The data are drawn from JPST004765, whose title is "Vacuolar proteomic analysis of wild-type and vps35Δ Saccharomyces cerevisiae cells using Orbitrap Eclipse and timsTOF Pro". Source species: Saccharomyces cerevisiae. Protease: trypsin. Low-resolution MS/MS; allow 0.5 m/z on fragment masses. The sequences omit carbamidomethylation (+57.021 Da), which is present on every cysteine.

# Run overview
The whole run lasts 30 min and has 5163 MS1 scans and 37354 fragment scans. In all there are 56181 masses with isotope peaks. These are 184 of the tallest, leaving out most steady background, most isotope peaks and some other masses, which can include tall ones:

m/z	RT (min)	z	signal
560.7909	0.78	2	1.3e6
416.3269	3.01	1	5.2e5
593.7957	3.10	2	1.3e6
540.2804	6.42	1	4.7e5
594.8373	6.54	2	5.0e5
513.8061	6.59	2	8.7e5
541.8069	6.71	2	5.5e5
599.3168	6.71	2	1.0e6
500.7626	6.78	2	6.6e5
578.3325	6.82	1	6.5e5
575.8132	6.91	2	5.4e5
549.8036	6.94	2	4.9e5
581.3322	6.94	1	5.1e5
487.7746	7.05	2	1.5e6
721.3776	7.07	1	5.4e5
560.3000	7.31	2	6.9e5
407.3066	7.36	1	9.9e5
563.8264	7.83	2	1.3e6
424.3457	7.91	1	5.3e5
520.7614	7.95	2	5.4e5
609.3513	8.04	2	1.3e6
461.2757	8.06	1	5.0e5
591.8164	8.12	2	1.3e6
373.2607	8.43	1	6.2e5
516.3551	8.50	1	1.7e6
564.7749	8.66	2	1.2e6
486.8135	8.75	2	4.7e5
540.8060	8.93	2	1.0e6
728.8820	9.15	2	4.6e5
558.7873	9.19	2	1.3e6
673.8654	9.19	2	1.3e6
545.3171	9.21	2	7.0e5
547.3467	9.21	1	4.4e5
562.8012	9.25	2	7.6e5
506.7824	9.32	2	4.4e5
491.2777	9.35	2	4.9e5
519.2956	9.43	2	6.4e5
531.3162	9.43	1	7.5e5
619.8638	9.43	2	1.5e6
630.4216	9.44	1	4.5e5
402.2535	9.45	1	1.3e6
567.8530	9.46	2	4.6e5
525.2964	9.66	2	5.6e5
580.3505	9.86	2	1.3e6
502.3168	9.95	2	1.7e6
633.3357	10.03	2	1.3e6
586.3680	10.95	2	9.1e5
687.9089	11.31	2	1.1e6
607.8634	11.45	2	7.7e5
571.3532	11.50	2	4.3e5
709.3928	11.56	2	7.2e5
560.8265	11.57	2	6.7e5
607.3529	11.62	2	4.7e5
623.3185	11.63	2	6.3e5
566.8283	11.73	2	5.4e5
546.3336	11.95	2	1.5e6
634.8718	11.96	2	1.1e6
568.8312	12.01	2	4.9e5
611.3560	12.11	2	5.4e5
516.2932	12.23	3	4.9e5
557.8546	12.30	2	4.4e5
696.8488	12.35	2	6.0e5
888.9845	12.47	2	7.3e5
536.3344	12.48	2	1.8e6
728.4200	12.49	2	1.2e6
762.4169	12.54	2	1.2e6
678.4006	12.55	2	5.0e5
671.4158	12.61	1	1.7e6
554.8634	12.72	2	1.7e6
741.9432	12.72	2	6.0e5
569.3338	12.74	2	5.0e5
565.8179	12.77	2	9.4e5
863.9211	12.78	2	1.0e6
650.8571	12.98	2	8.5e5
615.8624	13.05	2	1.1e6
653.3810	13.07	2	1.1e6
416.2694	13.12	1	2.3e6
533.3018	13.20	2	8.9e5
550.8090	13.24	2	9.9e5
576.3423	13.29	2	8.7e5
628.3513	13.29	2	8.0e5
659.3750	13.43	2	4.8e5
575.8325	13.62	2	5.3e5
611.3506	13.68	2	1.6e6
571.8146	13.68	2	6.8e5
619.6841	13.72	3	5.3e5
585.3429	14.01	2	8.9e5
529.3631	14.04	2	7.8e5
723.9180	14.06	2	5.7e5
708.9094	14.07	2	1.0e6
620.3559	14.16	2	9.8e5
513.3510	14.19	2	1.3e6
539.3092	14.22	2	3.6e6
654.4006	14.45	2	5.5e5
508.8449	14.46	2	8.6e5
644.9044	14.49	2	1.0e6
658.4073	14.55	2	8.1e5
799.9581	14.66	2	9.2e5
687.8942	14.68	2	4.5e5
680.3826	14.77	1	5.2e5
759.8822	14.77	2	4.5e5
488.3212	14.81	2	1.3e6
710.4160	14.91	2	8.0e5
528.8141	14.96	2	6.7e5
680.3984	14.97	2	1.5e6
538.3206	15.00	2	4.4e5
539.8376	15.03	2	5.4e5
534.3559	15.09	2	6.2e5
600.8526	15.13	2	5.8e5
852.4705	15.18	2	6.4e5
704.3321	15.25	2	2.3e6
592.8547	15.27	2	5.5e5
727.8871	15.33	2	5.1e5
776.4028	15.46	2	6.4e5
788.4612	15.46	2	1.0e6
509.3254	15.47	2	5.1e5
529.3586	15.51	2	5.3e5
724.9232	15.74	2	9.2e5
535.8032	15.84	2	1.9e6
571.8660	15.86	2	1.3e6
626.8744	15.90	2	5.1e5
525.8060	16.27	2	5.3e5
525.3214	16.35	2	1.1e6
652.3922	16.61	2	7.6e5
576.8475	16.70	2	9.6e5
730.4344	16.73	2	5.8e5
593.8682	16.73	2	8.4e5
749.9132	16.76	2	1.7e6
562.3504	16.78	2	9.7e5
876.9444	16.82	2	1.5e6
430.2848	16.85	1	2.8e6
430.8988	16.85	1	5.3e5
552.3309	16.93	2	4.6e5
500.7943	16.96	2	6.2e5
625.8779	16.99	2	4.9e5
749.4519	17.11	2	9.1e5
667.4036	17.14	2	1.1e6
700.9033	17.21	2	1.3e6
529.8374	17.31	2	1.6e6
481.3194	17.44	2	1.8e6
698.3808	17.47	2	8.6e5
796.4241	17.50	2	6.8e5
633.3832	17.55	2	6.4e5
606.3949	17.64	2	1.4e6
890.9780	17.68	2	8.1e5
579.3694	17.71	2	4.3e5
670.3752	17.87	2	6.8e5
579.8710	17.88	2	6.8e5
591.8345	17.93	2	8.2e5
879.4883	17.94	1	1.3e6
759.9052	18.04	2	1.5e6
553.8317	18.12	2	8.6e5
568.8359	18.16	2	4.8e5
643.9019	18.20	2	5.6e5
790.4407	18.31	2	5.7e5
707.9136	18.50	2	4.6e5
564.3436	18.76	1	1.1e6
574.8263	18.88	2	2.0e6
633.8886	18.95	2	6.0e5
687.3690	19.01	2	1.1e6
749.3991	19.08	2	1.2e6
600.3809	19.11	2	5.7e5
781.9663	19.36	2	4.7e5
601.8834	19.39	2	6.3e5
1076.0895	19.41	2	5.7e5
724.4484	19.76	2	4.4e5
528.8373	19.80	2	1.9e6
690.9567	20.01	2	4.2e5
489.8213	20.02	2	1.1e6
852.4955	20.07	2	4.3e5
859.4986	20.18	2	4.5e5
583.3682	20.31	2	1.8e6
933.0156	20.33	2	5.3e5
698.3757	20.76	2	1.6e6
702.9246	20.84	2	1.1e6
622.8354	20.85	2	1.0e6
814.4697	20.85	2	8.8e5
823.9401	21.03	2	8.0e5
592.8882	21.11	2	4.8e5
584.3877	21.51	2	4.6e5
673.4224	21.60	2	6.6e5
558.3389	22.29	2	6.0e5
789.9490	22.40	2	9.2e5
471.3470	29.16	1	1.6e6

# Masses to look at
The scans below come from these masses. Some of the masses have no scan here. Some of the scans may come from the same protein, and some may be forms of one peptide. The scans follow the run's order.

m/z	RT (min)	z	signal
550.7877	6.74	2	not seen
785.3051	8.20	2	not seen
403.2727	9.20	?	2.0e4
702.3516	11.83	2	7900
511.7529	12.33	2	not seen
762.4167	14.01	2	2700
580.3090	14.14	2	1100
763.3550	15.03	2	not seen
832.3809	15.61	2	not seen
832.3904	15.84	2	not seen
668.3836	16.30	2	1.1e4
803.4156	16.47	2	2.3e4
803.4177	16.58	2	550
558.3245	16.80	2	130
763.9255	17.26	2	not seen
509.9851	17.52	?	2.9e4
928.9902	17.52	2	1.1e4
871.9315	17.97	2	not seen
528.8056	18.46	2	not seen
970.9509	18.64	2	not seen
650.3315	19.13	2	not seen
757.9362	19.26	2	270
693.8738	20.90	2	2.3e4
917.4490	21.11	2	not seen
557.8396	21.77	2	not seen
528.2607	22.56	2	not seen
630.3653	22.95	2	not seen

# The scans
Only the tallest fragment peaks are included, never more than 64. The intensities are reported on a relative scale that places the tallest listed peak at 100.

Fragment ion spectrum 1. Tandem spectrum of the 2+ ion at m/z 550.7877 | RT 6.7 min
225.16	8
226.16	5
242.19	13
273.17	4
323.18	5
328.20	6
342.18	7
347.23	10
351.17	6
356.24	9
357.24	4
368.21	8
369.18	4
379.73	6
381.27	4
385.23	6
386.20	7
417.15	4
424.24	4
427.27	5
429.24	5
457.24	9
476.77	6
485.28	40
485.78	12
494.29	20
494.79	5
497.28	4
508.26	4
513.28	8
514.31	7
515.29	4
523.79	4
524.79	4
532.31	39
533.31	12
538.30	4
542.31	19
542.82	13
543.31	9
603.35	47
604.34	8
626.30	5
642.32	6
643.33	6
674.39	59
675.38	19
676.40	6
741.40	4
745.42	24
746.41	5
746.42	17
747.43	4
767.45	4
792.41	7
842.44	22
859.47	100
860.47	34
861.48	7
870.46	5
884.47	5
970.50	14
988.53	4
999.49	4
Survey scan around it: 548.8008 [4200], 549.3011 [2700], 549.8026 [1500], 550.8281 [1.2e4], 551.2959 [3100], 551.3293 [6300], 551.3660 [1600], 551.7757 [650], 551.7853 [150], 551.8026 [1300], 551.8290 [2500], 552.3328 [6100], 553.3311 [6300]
Annotated peaks: 347.23 is y3 +EAK, 532.31 is y5 +NA, 603.35 is y6 +A, 674.39 is y7 +A, 745.42 is y8 +A, 859.47 is y9 +N, 494.29 is y10^2+ +Q, 242.19 is b2 +LQ, 356.24 is b3 +N, 427.27 is b4 +A, 842.44 is y9-NH3, 970.50 is y10-NH3, 485.28 is y10-H2O^2+, 225.16 is b2-NH3, 328.20 is a3, 533.31 is y5 13C, 604.34 is y6 13C, 675.38 is y7 13C, 746.41 is y8 13C, 860.47 is y9 13C
Likeliest peptide: LQNAAANAEAK [high]
From: Large ribosomal subunit protein uL22A (RPL17A, P05740) (or a close relative)

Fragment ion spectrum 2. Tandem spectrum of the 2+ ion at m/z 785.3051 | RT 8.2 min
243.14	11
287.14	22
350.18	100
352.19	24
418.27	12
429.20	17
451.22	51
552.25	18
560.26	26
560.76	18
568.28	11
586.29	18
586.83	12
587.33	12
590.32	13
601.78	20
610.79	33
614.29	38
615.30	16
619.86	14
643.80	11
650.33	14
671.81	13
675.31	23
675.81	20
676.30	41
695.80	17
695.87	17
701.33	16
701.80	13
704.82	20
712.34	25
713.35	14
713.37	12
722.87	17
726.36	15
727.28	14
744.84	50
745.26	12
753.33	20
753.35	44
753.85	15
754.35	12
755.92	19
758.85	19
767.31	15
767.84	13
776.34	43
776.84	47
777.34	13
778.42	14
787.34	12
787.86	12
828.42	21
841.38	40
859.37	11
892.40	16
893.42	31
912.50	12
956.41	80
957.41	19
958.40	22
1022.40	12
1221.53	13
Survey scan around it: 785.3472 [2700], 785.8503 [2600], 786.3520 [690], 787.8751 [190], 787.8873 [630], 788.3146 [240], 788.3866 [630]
Annotated peaks: 418.27 is y4, 712.34 is y6 +M[+15.9949]M[+15.9949], 841.38 is y7 +E, 956.41 is y8 +D, 560.26 is y9^2+ +Y, 610.79 is y10^2+ +T, 675.31 is y11^2+ +E, 350.18 is b3 +YGE, 451.22 is b4 +T, 614.29 is b5 +Y, 586.29 is a5, 701.33 is a6, 776.34 is parent-H2O^2+, 615.30 is b5 13C, 713.35 is y6 13C, 957.41 is y8 13C
Likeliest peptide: YGETYDEM[+15.9949]M[+15.9949]EAAK [high]
From: Chromo domain-containing protein 1 (CHD1, P32657)

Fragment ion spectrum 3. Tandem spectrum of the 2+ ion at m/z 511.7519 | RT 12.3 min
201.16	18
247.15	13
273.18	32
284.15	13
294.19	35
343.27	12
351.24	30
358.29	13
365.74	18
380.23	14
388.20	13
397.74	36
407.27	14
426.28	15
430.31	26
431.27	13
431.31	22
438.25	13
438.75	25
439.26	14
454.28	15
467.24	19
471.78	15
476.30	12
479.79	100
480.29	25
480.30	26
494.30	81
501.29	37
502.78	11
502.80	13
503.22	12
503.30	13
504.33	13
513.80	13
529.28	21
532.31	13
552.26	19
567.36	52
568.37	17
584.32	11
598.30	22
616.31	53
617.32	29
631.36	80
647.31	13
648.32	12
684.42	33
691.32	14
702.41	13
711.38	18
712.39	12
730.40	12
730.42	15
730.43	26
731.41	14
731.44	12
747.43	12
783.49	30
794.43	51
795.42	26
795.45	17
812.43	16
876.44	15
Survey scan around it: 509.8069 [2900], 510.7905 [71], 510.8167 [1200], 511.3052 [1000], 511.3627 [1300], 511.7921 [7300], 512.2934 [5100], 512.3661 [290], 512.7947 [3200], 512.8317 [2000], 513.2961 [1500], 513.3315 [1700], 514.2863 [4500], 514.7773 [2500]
Annotated peaks: 294.19 is y2 +M[+15.9949]K, 407.27 is y3 +L, 494.30 is y4 +S, 631.36 is y5 +H, 794.43 is y6 +Y, 397.74 is y6^2+, 454.28 is y7^2+ +L, 529.28 is b4, 616.31 is b5 +S, 876.44 is b7 +LM[+15.9949], 476.30 is y4-H2O, 598.30 is b5-H2O, 711.38 is b6-H2O, 201.16 is a2, 502.80 is parent-H2O^2+, 795.42 is y6 13C
Likeliest peptide: DLYHSLM[+15.9949]K [high]
From: Enolase 1 (ENO1, P00924)

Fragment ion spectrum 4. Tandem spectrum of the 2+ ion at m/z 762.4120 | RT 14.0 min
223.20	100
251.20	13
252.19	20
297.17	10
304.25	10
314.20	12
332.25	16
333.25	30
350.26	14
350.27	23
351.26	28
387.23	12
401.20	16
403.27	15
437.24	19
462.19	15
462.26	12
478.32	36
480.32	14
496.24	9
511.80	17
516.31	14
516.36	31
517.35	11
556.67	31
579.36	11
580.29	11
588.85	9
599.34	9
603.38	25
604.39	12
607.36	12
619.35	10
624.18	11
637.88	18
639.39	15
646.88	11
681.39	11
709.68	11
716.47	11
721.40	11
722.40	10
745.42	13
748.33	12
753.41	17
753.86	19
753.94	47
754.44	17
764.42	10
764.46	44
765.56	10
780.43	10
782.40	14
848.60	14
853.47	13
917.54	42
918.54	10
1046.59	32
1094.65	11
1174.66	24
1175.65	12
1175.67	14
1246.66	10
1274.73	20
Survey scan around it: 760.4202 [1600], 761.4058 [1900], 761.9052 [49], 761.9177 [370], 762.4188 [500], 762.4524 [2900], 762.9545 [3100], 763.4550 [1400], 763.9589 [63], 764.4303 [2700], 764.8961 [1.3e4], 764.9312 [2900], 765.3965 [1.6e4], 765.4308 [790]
Annotated peaks: 403.27 is y3 +EVR, 516.36 is y4 +L, 603.38 is y5 +S, 716.47 is y6 +L, 917.54 is y8 +NS, 1046.59 is y9 +E, 1174.66 is y10 +Q, 251.20 is b2 +HI, 350.27 is b3 +V, 478.32 is b4 +Q, 607.36 is b5 +E, 721.40 is b6 +N, 332.25 is b3-H2O, 223.20 is a2, 579.36 is a5, 780.43 is a7, 753.41 is parent-H2O^2+, 517.35 is y4 13C, 604.39 is y5 13C, 918.54 is y8 13C, 1175.65 is y10 13C
Likeliest peptide: HIVQENSLSLEVR [high]
From: Vacuolar protein sorting-associated protein 41 (VPS41, P38959)

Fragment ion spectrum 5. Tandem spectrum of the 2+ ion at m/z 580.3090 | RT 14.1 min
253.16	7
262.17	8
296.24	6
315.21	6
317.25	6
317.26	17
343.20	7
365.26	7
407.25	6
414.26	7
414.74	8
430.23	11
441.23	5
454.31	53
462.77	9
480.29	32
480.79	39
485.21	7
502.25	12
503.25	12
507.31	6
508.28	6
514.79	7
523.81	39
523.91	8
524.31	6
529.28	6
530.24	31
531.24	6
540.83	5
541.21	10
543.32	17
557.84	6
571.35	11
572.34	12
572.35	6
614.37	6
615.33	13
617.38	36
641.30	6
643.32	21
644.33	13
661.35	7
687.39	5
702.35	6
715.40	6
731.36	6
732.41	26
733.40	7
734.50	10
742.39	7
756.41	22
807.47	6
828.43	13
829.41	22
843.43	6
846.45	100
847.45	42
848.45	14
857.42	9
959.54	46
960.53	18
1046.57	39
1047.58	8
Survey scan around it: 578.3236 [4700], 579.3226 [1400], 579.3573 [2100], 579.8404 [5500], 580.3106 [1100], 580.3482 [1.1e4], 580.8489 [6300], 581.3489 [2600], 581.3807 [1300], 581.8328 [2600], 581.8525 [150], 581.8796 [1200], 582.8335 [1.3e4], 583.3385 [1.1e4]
Annotated peaks: 317.26 is y3 +LGK, 454.31 is y4 +H, 617.38 is y5 +Y, 732.41 is y6 +D, 846.45 is y7 +N, 959.54 is y8 +I, 480.29 is y8^2+, 1046.57 is y9 +S, 523.81 is y9^2+, 543.32 is b5, 843.43 is b7 +YH, 715.40 is y6-NH3, 828.43 is y7-H2O, 829.41 is y7-NH3, 414.74 is y7-H2O^2+, 296.24 is b3-H2O, 571.35 is parent-H2O^2+, 733.40 is y6 13C, 847.45 is y7 13C, 960.53 is y8 13C, 1047.58 is y9 13C
Likeliest peptide: LSINDYHLGK [high]
From: Vacuolar protein sorting-associated protein 41 (VPS41, P38959)

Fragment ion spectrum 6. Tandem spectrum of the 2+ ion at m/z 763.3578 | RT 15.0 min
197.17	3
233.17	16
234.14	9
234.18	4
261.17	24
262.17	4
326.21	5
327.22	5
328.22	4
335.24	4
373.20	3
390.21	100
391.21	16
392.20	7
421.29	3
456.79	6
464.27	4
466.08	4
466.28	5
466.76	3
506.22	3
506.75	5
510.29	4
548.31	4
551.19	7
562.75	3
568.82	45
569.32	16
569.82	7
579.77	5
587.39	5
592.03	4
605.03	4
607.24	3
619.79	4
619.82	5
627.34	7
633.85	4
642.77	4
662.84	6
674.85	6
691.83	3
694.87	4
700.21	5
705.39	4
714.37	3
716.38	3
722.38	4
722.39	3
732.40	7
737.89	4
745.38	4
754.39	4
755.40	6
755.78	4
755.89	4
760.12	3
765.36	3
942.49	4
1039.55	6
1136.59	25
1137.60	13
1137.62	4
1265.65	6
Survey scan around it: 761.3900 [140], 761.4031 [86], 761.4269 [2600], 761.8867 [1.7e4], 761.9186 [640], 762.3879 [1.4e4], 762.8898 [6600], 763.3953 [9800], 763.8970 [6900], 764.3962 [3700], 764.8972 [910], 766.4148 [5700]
Annotated peaks: 234.14 is y2 +SK, 335.24 is y3 +T, 464.27 is y4 +E, 627.34 is y5 +Y, 714.37 is y6 +S, 942.49 is y8 +DL, 1039.55 is y9 +P, 1136.59 is y10 +P, 568.82 is y10^2+, 1265.65 is y11 +E, 261.17 is b2 +M[+15.9949]L, 390.21 is b3 +E, 233.17 is a2, 754.39 is parent-H2O^2+, 391.21 is b3 13C, 1137.60 is y10 13C
Likeliest peptide: M[+15.9949]LEPPDLSYETSK [high]
From: Pyruvate dehydrogenase E1 component subunit alpha, mitochondrial (PDA1, P16387)

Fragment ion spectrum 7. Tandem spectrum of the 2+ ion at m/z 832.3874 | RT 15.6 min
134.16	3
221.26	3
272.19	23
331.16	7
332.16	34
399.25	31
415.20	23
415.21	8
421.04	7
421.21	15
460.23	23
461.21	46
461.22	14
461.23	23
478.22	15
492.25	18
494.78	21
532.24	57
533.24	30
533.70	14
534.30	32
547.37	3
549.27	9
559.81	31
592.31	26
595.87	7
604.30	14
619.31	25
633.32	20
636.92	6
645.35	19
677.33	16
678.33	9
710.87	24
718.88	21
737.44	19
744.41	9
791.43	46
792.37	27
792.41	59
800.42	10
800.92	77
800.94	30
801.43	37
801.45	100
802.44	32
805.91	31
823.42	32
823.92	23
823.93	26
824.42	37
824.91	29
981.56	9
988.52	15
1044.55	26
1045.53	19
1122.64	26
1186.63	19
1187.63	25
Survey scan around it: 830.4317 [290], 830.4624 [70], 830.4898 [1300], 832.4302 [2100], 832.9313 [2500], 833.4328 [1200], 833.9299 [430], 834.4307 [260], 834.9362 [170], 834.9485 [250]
Annotated peaks: 399.25 is y3 +SHR, 645.35 is y5 +M[+15.9949]V, 744.41 is y6 +V, 801.45 is y7 +G, 1044.55 is y9 +GW, 1186.63 is y11 +AA, 710.87 is y13^2+ +SF, 331.16 is b3 +QDS, 478.22 is b4 +F, 549.27 is b5 +A, 677.33 is b7 +AG, 460.23 is b4-H2O, 461.21 is b4-NH3, 532.24 is b5-NH3, 592.31 is a6, 823.42 is parent-H2O^2+, 678.33 is b7 13C, 802.44 is y7 13C, 1045.53 is y9 13C
Likeliest peptide: QDSFAAGWGVM[+15.9949]VSHR [high]
From: Enolase 1 (ENO1, P00924)

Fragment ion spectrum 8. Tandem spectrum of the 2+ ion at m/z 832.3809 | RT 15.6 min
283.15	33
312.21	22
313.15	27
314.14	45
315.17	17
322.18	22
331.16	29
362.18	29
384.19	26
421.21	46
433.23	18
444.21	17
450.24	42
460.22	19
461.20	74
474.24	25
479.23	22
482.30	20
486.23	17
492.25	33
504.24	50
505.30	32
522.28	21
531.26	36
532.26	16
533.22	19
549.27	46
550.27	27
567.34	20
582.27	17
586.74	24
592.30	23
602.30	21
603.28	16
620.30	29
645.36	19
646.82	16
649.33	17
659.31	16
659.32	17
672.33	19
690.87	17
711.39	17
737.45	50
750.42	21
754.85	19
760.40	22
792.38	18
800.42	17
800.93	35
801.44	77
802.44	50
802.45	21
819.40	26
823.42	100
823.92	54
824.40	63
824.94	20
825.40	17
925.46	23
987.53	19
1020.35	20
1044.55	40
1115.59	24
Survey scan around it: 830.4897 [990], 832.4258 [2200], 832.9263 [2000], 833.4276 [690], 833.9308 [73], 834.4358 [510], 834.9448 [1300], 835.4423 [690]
The same precursor as scan 7 and at about the same time. The peaks in common include that scan's b3, b5, y5, y7 and y9.
Annotated peaks: 312.21 is y2 +HR, 645.36 is y5 +M[+15.9949]VS, 801.44 is y7 +GV, 987.53 is y8 +W, 1044.55 is y9 +G, 1115.59 is y10 +A, 331.16 is b3 +QDS, 549.27 is b5 +FA, 620.30 is b6 +A, 313.15 is b3-H2O, 314.14 is b3-NH3, 460.22 is b4-H2O, 461.20 is b4-NH3, 531.26 is b5-H2O, 602.30 is b6-H2O, 659.32 is b7-H2O, 450.24 is a4, 592.30 is a6, 649.33 is a7, 823.42 is parent-H2O^2+, 802.44 is y7 13C
Likeliest peptide: QDSFAAGWGVM[+15.9949]VSHR [high]
From: Enolase 1 (ENO1, P00924)

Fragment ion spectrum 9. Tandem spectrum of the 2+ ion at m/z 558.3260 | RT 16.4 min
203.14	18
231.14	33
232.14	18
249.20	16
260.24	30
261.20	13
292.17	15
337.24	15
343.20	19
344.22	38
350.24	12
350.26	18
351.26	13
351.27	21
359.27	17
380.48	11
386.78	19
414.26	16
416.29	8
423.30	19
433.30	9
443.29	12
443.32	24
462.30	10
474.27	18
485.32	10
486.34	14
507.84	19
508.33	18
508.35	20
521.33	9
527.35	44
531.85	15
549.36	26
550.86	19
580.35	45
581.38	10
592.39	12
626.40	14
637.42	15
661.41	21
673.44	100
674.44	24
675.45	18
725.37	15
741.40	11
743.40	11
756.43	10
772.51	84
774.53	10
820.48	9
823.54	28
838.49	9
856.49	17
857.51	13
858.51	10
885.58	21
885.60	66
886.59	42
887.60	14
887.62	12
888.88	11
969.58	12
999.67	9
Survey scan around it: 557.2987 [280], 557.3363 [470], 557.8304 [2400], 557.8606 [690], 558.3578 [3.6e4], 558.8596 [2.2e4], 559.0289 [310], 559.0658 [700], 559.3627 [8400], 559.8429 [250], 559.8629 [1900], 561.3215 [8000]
Annotated peaks: 260.24 is y2 +LK, 423.30 is y3 +Y, 673.44 is y5 +HL, 337.24 is y5^2+, 772.51 is y6 +V, 386.78 is y6^2+, 885.60 is y7 +L, 507.84 is y8^2+ +E, 231.14 is b2 +TE, 344.22 is b3 +L, 443.32 is b4 +V, 580.35 is b5 +H, 856.49 is b7 +LY, 969.58 is b8 +L, 838.49 is b7-H2O, 203.14 is a2, 549.36 is parent-H2O^2+, 581.38 is b5 13C, 674.44 is y5 13C, 886.59 is y7 13C
Likeliest peptide: TELVHLYLK [high]
From: Vacuolar protein sorting-associated protein 41 (VPS41, P38959)

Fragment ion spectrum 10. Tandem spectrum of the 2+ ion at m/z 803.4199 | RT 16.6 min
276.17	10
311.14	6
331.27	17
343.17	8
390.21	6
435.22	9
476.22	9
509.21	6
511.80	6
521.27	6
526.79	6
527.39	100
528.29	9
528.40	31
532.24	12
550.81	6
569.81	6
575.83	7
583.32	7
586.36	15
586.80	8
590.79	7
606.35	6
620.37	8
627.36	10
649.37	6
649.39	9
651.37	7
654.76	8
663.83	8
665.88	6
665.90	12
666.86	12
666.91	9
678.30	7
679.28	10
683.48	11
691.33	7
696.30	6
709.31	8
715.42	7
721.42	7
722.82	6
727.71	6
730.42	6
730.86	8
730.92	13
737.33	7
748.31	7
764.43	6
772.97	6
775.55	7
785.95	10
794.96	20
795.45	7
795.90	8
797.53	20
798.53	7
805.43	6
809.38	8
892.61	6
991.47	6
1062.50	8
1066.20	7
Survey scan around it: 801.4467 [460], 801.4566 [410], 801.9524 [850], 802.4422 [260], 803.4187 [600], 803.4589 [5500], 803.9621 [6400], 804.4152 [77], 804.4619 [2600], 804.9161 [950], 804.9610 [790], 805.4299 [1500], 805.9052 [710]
Annotated peaks: 331.27 is y3 +AIK, 527.39 is y5 +PV, 683.48 is y7 +GV, 797.53 is y8 +N, 586.36 is y11^2+ +NM[+15.9949]I, 435.22 is b4, 696.30 is b6 +NM[+15.9949], 809.38 is b7 +I, 892.61 is y9-H2O, 532.24 is b5-NH3, 678.30 is b6-H2O, 679.28 is b6-NH3, 1062.50 is b10-NH3, 521.27 is a5, 528.29 is y5 13C, 798.53 is y8 13C
Likeliest peptide: FEGTNM[+15.9949]INGVPVAIK [medium]
From: Casein kinase I homolog 1 (YCK1, P23291), if the peptide is right

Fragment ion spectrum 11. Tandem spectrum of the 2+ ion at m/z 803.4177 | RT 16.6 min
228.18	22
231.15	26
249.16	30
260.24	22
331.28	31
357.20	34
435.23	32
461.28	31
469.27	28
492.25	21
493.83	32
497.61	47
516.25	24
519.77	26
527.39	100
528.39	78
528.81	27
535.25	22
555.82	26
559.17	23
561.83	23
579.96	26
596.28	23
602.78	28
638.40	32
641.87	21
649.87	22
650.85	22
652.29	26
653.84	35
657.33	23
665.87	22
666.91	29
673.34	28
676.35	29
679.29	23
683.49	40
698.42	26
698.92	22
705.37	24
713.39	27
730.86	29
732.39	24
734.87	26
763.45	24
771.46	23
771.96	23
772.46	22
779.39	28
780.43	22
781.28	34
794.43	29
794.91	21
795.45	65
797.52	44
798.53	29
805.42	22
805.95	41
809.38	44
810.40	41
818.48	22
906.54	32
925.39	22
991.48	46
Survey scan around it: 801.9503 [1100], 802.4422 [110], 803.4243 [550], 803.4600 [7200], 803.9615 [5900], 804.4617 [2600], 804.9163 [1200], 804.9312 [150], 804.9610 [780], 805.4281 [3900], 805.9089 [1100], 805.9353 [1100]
Annotated peaks: 260.24 is y2 +IK, 331.28 is y3 +A, 527.39 is y5 +PV, 683.49 is y7 +GV, 797.52 is y8 +N, 435.23 is b4, 809.38 is b7 +NM[+15.9949]I, 679.29 is b6-NH3, 249.16 is a2, 794.43 is parent-H2O^2+, 798.53 is y8 13C
Likeliest peptide: FEGTNM[+15.9949]INGVPVAIK [high]
From: Casein kinase I homolog 1 (YCK1, P23291)

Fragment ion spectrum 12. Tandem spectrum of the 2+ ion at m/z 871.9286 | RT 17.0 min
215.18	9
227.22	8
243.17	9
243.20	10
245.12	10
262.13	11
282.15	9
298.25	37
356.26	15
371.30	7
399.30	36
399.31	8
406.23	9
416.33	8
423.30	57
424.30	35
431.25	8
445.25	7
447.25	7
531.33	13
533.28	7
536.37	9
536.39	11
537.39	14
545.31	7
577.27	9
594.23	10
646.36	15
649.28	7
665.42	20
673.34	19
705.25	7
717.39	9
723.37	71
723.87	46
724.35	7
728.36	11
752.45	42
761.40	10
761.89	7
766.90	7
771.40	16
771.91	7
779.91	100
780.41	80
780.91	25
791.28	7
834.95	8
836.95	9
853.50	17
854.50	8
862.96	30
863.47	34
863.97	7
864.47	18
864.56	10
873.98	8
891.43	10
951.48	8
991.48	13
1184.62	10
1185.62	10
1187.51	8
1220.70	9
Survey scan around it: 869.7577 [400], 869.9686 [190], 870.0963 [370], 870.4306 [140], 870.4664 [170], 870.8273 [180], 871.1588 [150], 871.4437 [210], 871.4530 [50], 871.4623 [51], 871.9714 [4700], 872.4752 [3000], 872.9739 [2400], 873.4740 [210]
Annotated peaks: 423.30 is y3 +YLK, 536.39 is y4 +I, 665.42 is y5 +E, 752.45 is y6 +S, 853.50 is y7 +T, 1184.62 is y10 +SDE, 723.37 is y12^2+ +TC, 779.91 is y13^2+ +L, 298.25 is b3 +AIL, 399.30 is b4 +T, 646.36 is b6 +CS, 761.40 is b7 +D, 991.48 is b9 +ET, 243.20 is y2-NH3, 406.23 is y3-NH3, 371.30 is a4, 531.33 is a5, 862.96 is parent-H2O^2+, 854.50 is y7 13C, 1185.62 is y10 13C
Likeliest peptide: AILTCSDETSEIYLK [high]
From: Vacuolar protein sorting-associated protein 41 (VPS41, P38959)

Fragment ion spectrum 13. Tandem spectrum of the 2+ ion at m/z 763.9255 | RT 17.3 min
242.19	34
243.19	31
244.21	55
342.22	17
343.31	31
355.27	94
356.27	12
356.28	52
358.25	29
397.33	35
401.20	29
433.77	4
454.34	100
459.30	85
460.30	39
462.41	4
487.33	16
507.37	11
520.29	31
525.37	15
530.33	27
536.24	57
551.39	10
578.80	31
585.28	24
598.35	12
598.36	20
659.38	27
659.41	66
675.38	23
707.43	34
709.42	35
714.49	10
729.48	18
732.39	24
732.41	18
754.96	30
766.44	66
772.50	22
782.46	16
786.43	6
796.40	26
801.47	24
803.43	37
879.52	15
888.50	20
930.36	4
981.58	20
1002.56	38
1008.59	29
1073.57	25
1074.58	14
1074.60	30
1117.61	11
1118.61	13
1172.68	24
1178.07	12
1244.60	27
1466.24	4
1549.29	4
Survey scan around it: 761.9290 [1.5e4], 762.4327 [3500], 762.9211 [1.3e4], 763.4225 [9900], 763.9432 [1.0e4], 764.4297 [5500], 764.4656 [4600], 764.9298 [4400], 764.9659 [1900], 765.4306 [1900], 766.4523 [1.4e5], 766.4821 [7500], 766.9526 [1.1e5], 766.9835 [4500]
Annotated peaks: 244.21 is y2 +PK, 358.25 is y3 +N, 459.30 is y4 +T, 659.41 is y6 +TV, 772.50 is y7 +L, 1002.56 is y9 +DD, 1073.57 is y10 +A, 1172.68 is y11 +V, 707.43 is y13^2+ +QI, 242.19 is b2 +IQ, 355.27 is b3 +I, 454.34 is b4 +V, 525.37 is b5 +A, 507.37 is b5-H2O, 754.96 is parent-H2O^2+, 356.27 is b3 13C, 1074.58 is y10 13C
Likeliest peptide: IQIVADDLTVTNPK [high]
From: Enolase 1 (ENO1, P00924)

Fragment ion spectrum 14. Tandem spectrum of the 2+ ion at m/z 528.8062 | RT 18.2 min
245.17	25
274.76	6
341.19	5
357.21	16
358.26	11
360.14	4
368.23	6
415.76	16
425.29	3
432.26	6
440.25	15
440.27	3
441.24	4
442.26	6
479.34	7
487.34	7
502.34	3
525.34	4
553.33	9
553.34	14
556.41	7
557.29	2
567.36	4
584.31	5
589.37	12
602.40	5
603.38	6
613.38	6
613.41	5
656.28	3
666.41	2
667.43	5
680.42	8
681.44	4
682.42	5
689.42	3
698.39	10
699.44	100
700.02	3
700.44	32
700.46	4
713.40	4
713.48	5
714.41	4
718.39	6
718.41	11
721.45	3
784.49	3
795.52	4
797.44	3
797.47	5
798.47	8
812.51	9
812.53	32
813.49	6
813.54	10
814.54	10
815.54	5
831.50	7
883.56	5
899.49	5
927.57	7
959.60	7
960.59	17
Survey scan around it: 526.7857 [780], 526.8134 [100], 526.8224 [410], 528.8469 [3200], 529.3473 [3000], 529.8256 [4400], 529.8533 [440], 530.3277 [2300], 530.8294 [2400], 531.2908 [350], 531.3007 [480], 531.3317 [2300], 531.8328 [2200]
Annotated peaks: 602.40 is y5, 699.44 is y6 +P, 812.53 is y7 +L, 959.60 is y8 +F, 245.17 is b2 +PF, 358.26 is b3 +L, 584.31 is b5 +PE, 698.39 is b6 +N, 797.47 is b7 +V, 682.42 is y6-NH3, 795.52 is y7-NH3, 680.42 is b6-H2O, 813.49 is y7 13C
Likeliest peptide: PFLPENVIK [high]
From: Chromatin structure-remodeling complex protein RSC8 (RSC8, P43609)

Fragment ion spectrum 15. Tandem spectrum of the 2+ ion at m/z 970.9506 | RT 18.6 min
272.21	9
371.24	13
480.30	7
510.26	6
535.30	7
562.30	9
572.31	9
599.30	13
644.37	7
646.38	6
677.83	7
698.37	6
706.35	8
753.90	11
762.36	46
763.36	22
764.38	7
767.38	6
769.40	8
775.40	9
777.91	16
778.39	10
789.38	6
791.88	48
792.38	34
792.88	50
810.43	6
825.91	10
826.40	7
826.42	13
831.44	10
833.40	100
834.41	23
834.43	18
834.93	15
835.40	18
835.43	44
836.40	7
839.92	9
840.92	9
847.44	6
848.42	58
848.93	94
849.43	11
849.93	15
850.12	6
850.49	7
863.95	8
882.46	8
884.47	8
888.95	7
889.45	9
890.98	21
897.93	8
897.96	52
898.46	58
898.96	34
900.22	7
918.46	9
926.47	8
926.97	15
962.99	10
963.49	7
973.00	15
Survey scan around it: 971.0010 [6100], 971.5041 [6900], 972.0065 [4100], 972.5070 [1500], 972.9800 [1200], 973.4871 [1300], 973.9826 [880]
Annotated peaks: 644.37 is y8, 599.30 is b6, 762.36 is b7 +Y, 833.40 is b8 +A, 791.88 is b16^2+, 848.42 is b17^2+ +I, 897.96 is b18^2+ +V, 789.38 is y9-H2O, 763.36 is b7 13C, 834.41 is b8 13C
Likeliest peptide: GGSM[+15.9949]HLYAPGFYGGNGIVGA [high]
From: Pyruvate dehydrogenase E1 component subunit alpha, mitochondrial (PDA1, P16387)

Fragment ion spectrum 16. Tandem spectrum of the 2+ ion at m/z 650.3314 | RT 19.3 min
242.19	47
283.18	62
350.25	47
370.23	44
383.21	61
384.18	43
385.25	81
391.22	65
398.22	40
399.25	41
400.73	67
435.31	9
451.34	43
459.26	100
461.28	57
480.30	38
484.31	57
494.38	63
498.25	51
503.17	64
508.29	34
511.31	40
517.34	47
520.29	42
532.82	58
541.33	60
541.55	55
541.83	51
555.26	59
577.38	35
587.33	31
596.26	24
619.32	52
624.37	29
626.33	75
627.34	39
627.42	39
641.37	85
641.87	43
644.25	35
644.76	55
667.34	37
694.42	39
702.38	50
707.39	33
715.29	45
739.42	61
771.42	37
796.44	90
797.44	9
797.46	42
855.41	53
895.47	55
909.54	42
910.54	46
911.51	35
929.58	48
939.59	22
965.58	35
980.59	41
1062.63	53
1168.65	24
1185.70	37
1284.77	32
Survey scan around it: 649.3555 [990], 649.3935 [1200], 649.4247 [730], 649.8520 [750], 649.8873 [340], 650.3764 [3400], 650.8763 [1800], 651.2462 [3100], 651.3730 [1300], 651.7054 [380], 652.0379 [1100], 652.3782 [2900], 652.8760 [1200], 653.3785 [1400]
Annotated peaks: 391.22 is y4, 398.22 is b3 +M[+15.9949]HL, 511.31 is b4 +I, 626.33 is b5 +D, 739.42 is b6 +L, 796.44 is b7 +G, 909.54 is b8 +I, 980.59 is b9 +A, 370.23 is a3, 641.37 is parent-H2O^2+, 627.34 is b5 13C, 797.44 is b7 13C
Likeliest peptide: M[+15.9949]HLIDLGIATEA [high]
From: Pyruvate dehydrogenase E1 component subunit alpha, mitochondrial (PDA1, P16387)

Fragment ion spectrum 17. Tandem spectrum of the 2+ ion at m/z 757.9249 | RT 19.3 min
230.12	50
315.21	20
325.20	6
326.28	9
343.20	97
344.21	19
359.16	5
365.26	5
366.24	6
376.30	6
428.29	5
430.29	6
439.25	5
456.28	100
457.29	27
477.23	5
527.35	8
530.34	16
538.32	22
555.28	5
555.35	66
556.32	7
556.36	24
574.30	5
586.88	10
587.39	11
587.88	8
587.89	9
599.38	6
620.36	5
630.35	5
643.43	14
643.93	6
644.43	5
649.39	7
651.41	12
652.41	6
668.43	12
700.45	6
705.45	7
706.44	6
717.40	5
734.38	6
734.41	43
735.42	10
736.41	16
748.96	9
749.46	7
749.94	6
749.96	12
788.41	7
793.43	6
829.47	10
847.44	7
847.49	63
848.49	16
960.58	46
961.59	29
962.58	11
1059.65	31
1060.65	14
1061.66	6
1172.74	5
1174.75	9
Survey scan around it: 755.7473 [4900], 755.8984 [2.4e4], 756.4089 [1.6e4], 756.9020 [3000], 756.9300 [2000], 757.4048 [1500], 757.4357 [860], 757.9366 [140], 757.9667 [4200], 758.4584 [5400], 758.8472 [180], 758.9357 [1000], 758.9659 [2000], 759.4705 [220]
Annotated peaks: 376.30 is y3 +TKK, 620.36 is y5 +DE, 734.41 is y6 +N, 847.49 is y7 +I, 960.58 is y8 +I, 1059.65 is y9 +V, 530.34 is y9^2+, 1172.74 is y10 +L, 586.88 is y10^2+, 643.43 is y11^2+ +I, 700.45 is y12^2+ +N, 230.12 is b2 +DN, 343.20 is b3 +I, 456.28 is b4 +L, 555.35 is b5 +V, 668.43 is b6 +I, 717.40 is y6-NH3, 829.47 is y7-H2O, 325.20 is b3-H2O, 326.28 is b3-NH3, 439.25 is b4-NH3, 538.32 is b5-NH3, 651.41 is b6-NH3, 315.21 is a3, 428.29 is a4, 527.35 is a5, 748.96 is parent-H2O^2+, 457.29 is b4 13C, 556.32 is b5 13C, 652.41 is b6-NH3 13C, 735.42 is y6 13C, 848.49 is y7 13C, 961.59 is y8 13C, 1060.65 is y9 13C
Likeliest peptide: DNILVIINDETKK [high]
From: Vacuolar protein sorting-associated protein 41 (VPS41, P38959)

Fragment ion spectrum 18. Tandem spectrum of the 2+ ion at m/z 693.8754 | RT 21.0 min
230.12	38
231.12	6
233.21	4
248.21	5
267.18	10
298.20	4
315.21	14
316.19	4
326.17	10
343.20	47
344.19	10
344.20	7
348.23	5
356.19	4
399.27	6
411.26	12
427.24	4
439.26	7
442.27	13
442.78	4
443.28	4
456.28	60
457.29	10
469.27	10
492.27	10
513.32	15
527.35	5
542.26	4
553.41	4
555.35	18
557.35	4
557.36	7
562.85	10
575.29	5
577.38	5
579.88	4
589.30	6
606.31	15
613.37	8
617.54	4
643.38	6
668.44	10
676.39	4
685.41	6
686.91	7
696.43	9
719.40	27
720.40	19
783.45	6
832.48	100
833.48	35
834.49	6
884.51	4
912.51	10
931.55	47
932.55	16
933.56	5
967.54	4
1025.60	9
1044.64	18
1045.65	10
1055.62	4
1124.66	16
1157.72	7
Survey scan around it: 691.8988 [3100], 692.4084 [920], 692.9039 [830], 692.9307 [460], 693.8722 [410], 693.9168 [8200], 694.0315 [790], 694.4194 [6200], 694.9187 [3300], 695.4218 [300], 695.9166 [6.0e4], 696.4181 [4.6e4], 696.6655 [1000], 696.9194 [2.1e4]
Against scan 17, this peptide measures about 128.10 Da lighter. Recurring here: that scan's b2, b3, b4, b5 and b6. Moved by the same mass: scan 17's y3 to 248.21 (y2 here), y5 to 492.27 (y4 here), y6 to 606.31 (y5 here), y7 to 719.40 (y6 here), y8 to 832.48 (y7 here).
Annotated peaks: 248.21 is y2 +TK, 492.27 is y4 +DE, 606.31 is y5 +N, 719.40 is y6 +I, 832.48 is y7 +I, 931.55 is y8 +V, 1044.64 is y9 +L, 1157.72 is y10 +I, 230.12 is b2 +DN, 343.20 is b3 +I, 456.28 is b4 +L, 555.35 is b5 +V, 668.44 is b6 +I, 589.30 is y5-NH3, 326.17 is b3-NH3, 439.26 is b4-NH3, 315.21 is a3, 527.35 is a5, 457.29 is b4 13C, 833.48 is y7 13C, 932.55 is y8 13C, 1045.65 is y9 13C
Likeliest peptide: DNILVIINDETK [high]
From: Vacuolar protein sorting-associated protein 41 (VPS41, P38959)

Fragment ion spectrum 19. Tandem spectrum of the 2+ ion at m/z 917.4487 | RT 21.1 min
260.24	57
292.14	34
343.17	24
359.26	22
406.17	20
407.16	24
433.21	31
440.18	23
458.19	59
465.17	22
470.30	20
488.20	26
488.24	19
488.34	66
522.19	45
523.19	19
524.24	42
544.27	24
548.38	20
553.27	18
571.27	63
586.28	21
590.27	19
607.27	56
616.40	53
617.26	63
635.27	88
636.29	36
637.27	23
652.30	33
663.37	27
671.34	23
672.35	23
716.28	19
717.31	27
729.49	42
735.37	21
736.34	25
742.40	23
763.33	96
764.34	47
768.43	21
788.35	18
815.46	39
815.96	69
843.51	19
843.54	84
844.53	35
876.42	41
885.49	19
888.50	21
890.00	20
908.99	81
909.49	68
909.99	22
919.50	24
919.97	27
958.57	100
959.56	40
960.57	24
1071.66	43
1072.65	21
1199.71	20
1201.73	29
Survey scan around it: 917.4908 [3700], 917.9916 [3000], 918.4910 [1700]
Annotated peaks: 260.24 is y2 +IK, 488.34 is y4 +DI, 616.40 is y5 +Q, 729.49 is y6 +L, 843.54 is y7 +N, 958.57 is y8 +D, 1071.66 is y9 +I, 1199.71 is y10 +Q, 815.46 is y14^2+, 292.14 is b3 +GM[+15.9949]S, 407.16 is b4 +D, 522.19 is b5 +D, 635.27 is b6 +L, 763.33 is b7 +Q, 876.42 is b8 +I, 470.30 is y4-H2O, 617.26 is b6-H2O, 607.27 is a6, 735.37 is a7, 523.19 is b5 13C, 636.29 is b6 13C, 764.34 is b7 13C, 844.53 is y7 13C, 959.56 is y8 13C, 1072.65 is y9 13C
Likeliest peptide: GM[+15.9949]SDDLQIDNLQDIIK [high]
From: Vacuolar protein sorting-associated protein 41 (VPS41, P38959)

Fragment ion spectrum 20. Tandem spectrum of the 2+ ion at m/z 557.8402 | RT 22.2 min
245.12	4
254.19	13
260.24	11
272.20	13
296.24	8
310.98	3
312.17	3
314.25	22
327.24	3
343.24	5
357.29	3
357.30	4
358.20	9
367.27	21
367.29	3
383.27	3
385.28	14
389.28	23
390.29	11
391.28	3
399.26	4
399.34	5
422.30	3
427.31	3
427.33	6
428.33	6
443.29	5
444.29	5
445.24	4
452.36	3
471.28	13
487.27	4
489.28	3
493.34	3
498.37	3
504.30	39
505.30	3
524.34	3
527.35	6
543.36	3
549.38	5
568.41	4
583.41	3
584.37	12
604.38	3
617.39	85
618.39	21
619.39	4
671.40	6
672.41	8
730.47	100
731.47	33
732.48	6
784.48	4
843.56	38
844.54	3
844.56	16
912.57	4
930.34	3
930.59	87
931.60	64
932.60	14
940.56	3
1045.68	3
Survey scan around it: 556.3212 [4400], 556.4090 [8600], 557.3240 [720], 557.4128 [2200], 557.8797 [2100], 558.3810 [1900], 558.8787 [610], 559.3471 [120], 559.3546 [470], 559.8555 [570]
Annotated peaks: 260.24 is y2 +LK, 389.28 is y3 +E, 504.30 is y4 +D, 617.39 is y5 +I, 730.47 is y6 +I, 843.56 is y7 +L, 422.30 is y7^2+, 930.59 is y8 +S, 272.20 is b3 +ALS, 385.28 is b4 +L, 498.37 is b5 +I, 487.27 is y4-NH3, 912.57 is y8-H2O, 254.19 is b3-H2O, 367.27 is b4-H2O, 357.30 is a4, 583.41 is a6, 940.56 is a9, 505.30 is y4 13C, 618.39 is y5 13C, 731.47 is y6 13C, 844.54 is y7 13C, 931.60 is y8 13C
Likeliest peptide: ALSLIIDELK [high]
From: Vacuolar protein sorting-associated protein 41 (VPS41, P38959)

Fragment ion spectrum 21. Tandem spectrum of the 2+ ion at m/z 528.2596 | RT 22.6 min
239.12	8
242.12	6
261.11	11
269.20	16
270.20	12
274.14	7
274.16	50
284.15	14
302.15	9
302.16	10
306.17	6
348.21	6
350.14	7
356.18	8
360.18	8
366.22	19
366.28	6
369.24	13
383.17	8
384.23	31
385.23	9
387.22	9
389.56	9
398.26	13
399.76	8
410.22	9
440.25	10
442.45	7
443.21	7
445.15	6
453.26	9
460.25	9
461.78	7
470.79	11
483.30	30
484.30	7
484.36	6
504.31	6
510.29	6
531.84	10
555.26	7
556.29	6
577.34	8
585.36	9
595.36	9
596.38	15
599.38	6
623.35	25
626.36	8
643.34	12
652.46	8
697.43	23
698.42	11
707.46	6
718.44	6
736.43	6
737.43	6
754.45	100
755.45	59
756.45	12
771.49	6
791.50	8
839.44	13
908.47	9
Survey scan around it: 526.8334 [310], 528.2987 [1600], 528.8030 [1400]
Annotated peaks: 269.20 is y2 +HL, 384.23 is y3 +D, 483.30 is y4 +V, 242.12 is y4^2+, 596.38 is y5 +L, 697.43 is y6 +T, 754.45 is y7 +G, 470.79 is y8^2+ +W, 302.16 is b2 +DW, 460.25 is b4 +GT, 366.22 is y3-H2O, 736.43 is y7-H2O, 284.15 is b2-H2O, 555.26 is b5-H2O, 274.16 is a2, 385.23 is y3 13C, 484.30 is y4 13C, 698.42 is y6 13C, 755.45 is y7 13C
Likeliest peptide: DWGTLVDHL [high]
From: Vacuolar protein sorting-associated protein 41 (VPS41, P38959)

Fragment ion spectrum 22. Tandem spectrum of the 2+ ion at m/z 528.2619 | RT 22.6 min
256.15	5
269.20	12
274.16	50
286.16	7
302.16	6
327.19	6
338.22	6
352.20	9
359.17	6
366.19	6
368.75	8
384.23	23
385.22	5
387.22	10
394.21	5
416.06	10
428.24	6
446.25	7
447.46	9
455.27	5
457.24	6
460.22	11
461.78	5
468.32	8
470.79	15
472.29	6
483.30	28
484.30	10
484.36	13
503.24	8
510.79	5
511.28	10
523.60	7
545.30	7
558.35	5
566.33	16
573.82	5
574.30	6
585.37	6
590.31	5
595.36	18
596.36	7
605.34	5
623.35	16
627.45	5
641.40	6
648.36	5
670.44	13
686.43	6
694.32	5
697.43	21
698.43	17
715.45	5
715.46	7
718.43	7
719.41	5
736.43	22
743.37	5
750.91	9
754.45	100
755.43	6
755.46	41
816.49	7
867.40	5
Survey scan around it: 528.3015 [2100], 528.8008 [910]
Same precursor as scan 21 and at about the same time. The peaks in common include that scan's b2, b4, y2, y3, y4, y6, y7 and y8^2+.
Annotated peaks: 269.20 is y2 +HL, 384.23 is y3 +D, 483.30 is y4 +V, 697.43 is y6 +TL, 754.45 is y7 +G, 470.79 is y8^2+ +W, 302.16 is b2 +DW, 359.17 is b3 +G, 460.22 is b4 +T, 366.19 is y3-H2O, 736.43 is y7-H2O, 368.75 is y7-H2O^2+, 274.16 is a2, 545.30 is a5, 385.22 is y3 13C, 484.30 is y4 13C, 755.43 is y7 13C
Likeliest peptide: DWGTLVDHL [high]
From: Vacuolar protein sorting-associated protein 41 (VPS41, P38959)

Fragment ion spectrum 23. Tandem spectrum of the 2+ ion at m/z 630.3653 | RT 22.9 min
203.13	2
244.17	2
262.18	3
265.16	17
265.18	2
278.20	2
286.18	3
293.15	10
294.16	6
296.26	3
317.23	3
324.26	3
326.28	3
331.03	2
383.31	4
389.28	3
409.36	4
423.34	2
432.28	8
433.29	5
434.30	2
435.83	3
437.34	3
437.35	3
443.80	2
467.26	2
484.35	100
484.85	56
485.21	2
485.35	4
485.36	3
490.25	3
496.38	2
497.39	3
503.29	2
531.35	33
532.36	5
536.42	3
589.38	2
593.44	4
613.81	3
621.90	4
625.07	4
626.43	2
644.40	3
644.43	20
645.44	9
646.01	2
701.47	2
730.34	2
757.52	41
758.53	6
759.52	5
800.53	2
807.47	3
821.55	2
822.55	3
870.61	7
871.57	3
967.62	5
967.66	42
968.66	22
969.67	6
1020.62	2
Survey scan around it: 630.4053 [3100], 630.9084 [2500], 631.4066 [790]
Annotated peaks: 262.18 is y2 +DK, 432.28 is y4 +GL, 531.35 is y5 +V, 644.43 is y6 +L, 757.52 is y7 +L, 870.61 is y8 +L, 435.83 is y8^2+, 967.66 is y9 +P, 484.35 is y9^2+, 293.15 is b2 +YE, 503.29 is b4 +PL, 244.17 is y2-H2O, 626.43 is y6-H2O, 265.16 is a2, 701.47 is a6, 800.53 is a7, 532.36 is y5 13C, 645.44 is y6 13C, 758.53 is y7 13C, 871.57 is y8 13C, 968.66 is y9 13C
Likeliest peptide: YEPLLLVGLDK [high]
From: Small ribosomal subunit protein uS9A (RPS16A, P0CX51)

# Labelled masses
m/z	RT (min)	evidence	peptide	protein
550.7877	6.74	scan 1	LQNAAANAEAK	RPL17A (or a close relative)
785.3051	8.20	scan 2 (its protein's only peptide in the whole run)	YGETYDEM[+15.9949]M[+15.9949]EAAK	CHD1 (rests on one peptide)
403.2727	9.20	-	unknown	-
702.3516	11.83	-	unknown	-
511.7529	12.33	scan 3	DLYHSLM[+15.9949]K	ENO1
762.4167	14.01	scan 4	HIVQENSLSLEVR	VPS41
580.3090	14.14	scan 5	LSINDYHLGK	VPS41
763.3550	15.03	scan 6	M[+15.9949]LEPPDLSYETSK	PDA1
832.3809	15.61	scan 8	QDSFAAGWGVM[+15.9949]VSHR	ENO1
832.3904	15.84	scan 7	QDSFAAGWGVM[+15.9949]VSHR	ENO1
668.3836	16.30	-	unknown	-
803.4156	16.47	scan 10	FEGTNM[+15.9949]INGVPVAIK (uncertain)	YCK1, if the peptide is right
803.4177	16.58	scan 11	FEGTNM[+15.9949]INGVPVAIK	YCK1
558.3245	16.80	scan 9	TELVHLYLK	VPS41
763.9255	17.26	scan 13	IQIVADDLTVTNPK	ENO1
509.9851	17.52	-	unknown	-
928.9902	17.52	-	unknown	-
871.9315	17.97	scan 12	AILTCSDETSEIYLK	VPS41
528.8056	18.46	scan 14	PFLPENVIK	RSC8
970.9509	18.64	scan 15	GGSM[+15.9949]HLYAPGFYGGNGIVGA	PDA1
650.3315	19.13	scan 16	M[+15.9949]HLIDLGIATEA	PDA1
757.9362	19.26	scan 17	DNILVIINDETKK	VPS41
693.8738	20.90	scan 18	DNILVIINDETK	VPS41
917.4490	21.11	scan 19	GM[+15.9949]SDDLQIDNLQDIIK	VPS41
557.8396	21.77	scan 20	ALSLIIDELK	VPS41
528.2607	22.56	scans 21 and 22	DWGTLVDHL	VPS41
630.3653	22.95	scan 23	YEPLLLVGLDK	RPS16A

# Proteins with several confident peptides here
- Scans 3, 7, 8 and 13: 3 peptides of Enolase 1 (ENO1, P00924). These scans cover residues 281-288, 316-329 and 361-375 of its 437 residues.
- Scans 4, 5, 9, 12, 17, 18, 19, 20, 21 and 22: 9 peptides of Vacuolar protein sorting-associated protein 41 (VPS41, P38959). These scans cover residues 469-478, 548-556, 675-683, 858-867, 901-915 and 919-960 of its 992 residues.
- Scans 6, 15 and 16: 3 peptides of Pyruvate dehydrogenase E1 component subunit alpha, mitochondrial (PDA1, P16387). These scans cover residues 66-78, 170-189 and 342-353 of its 420 residues.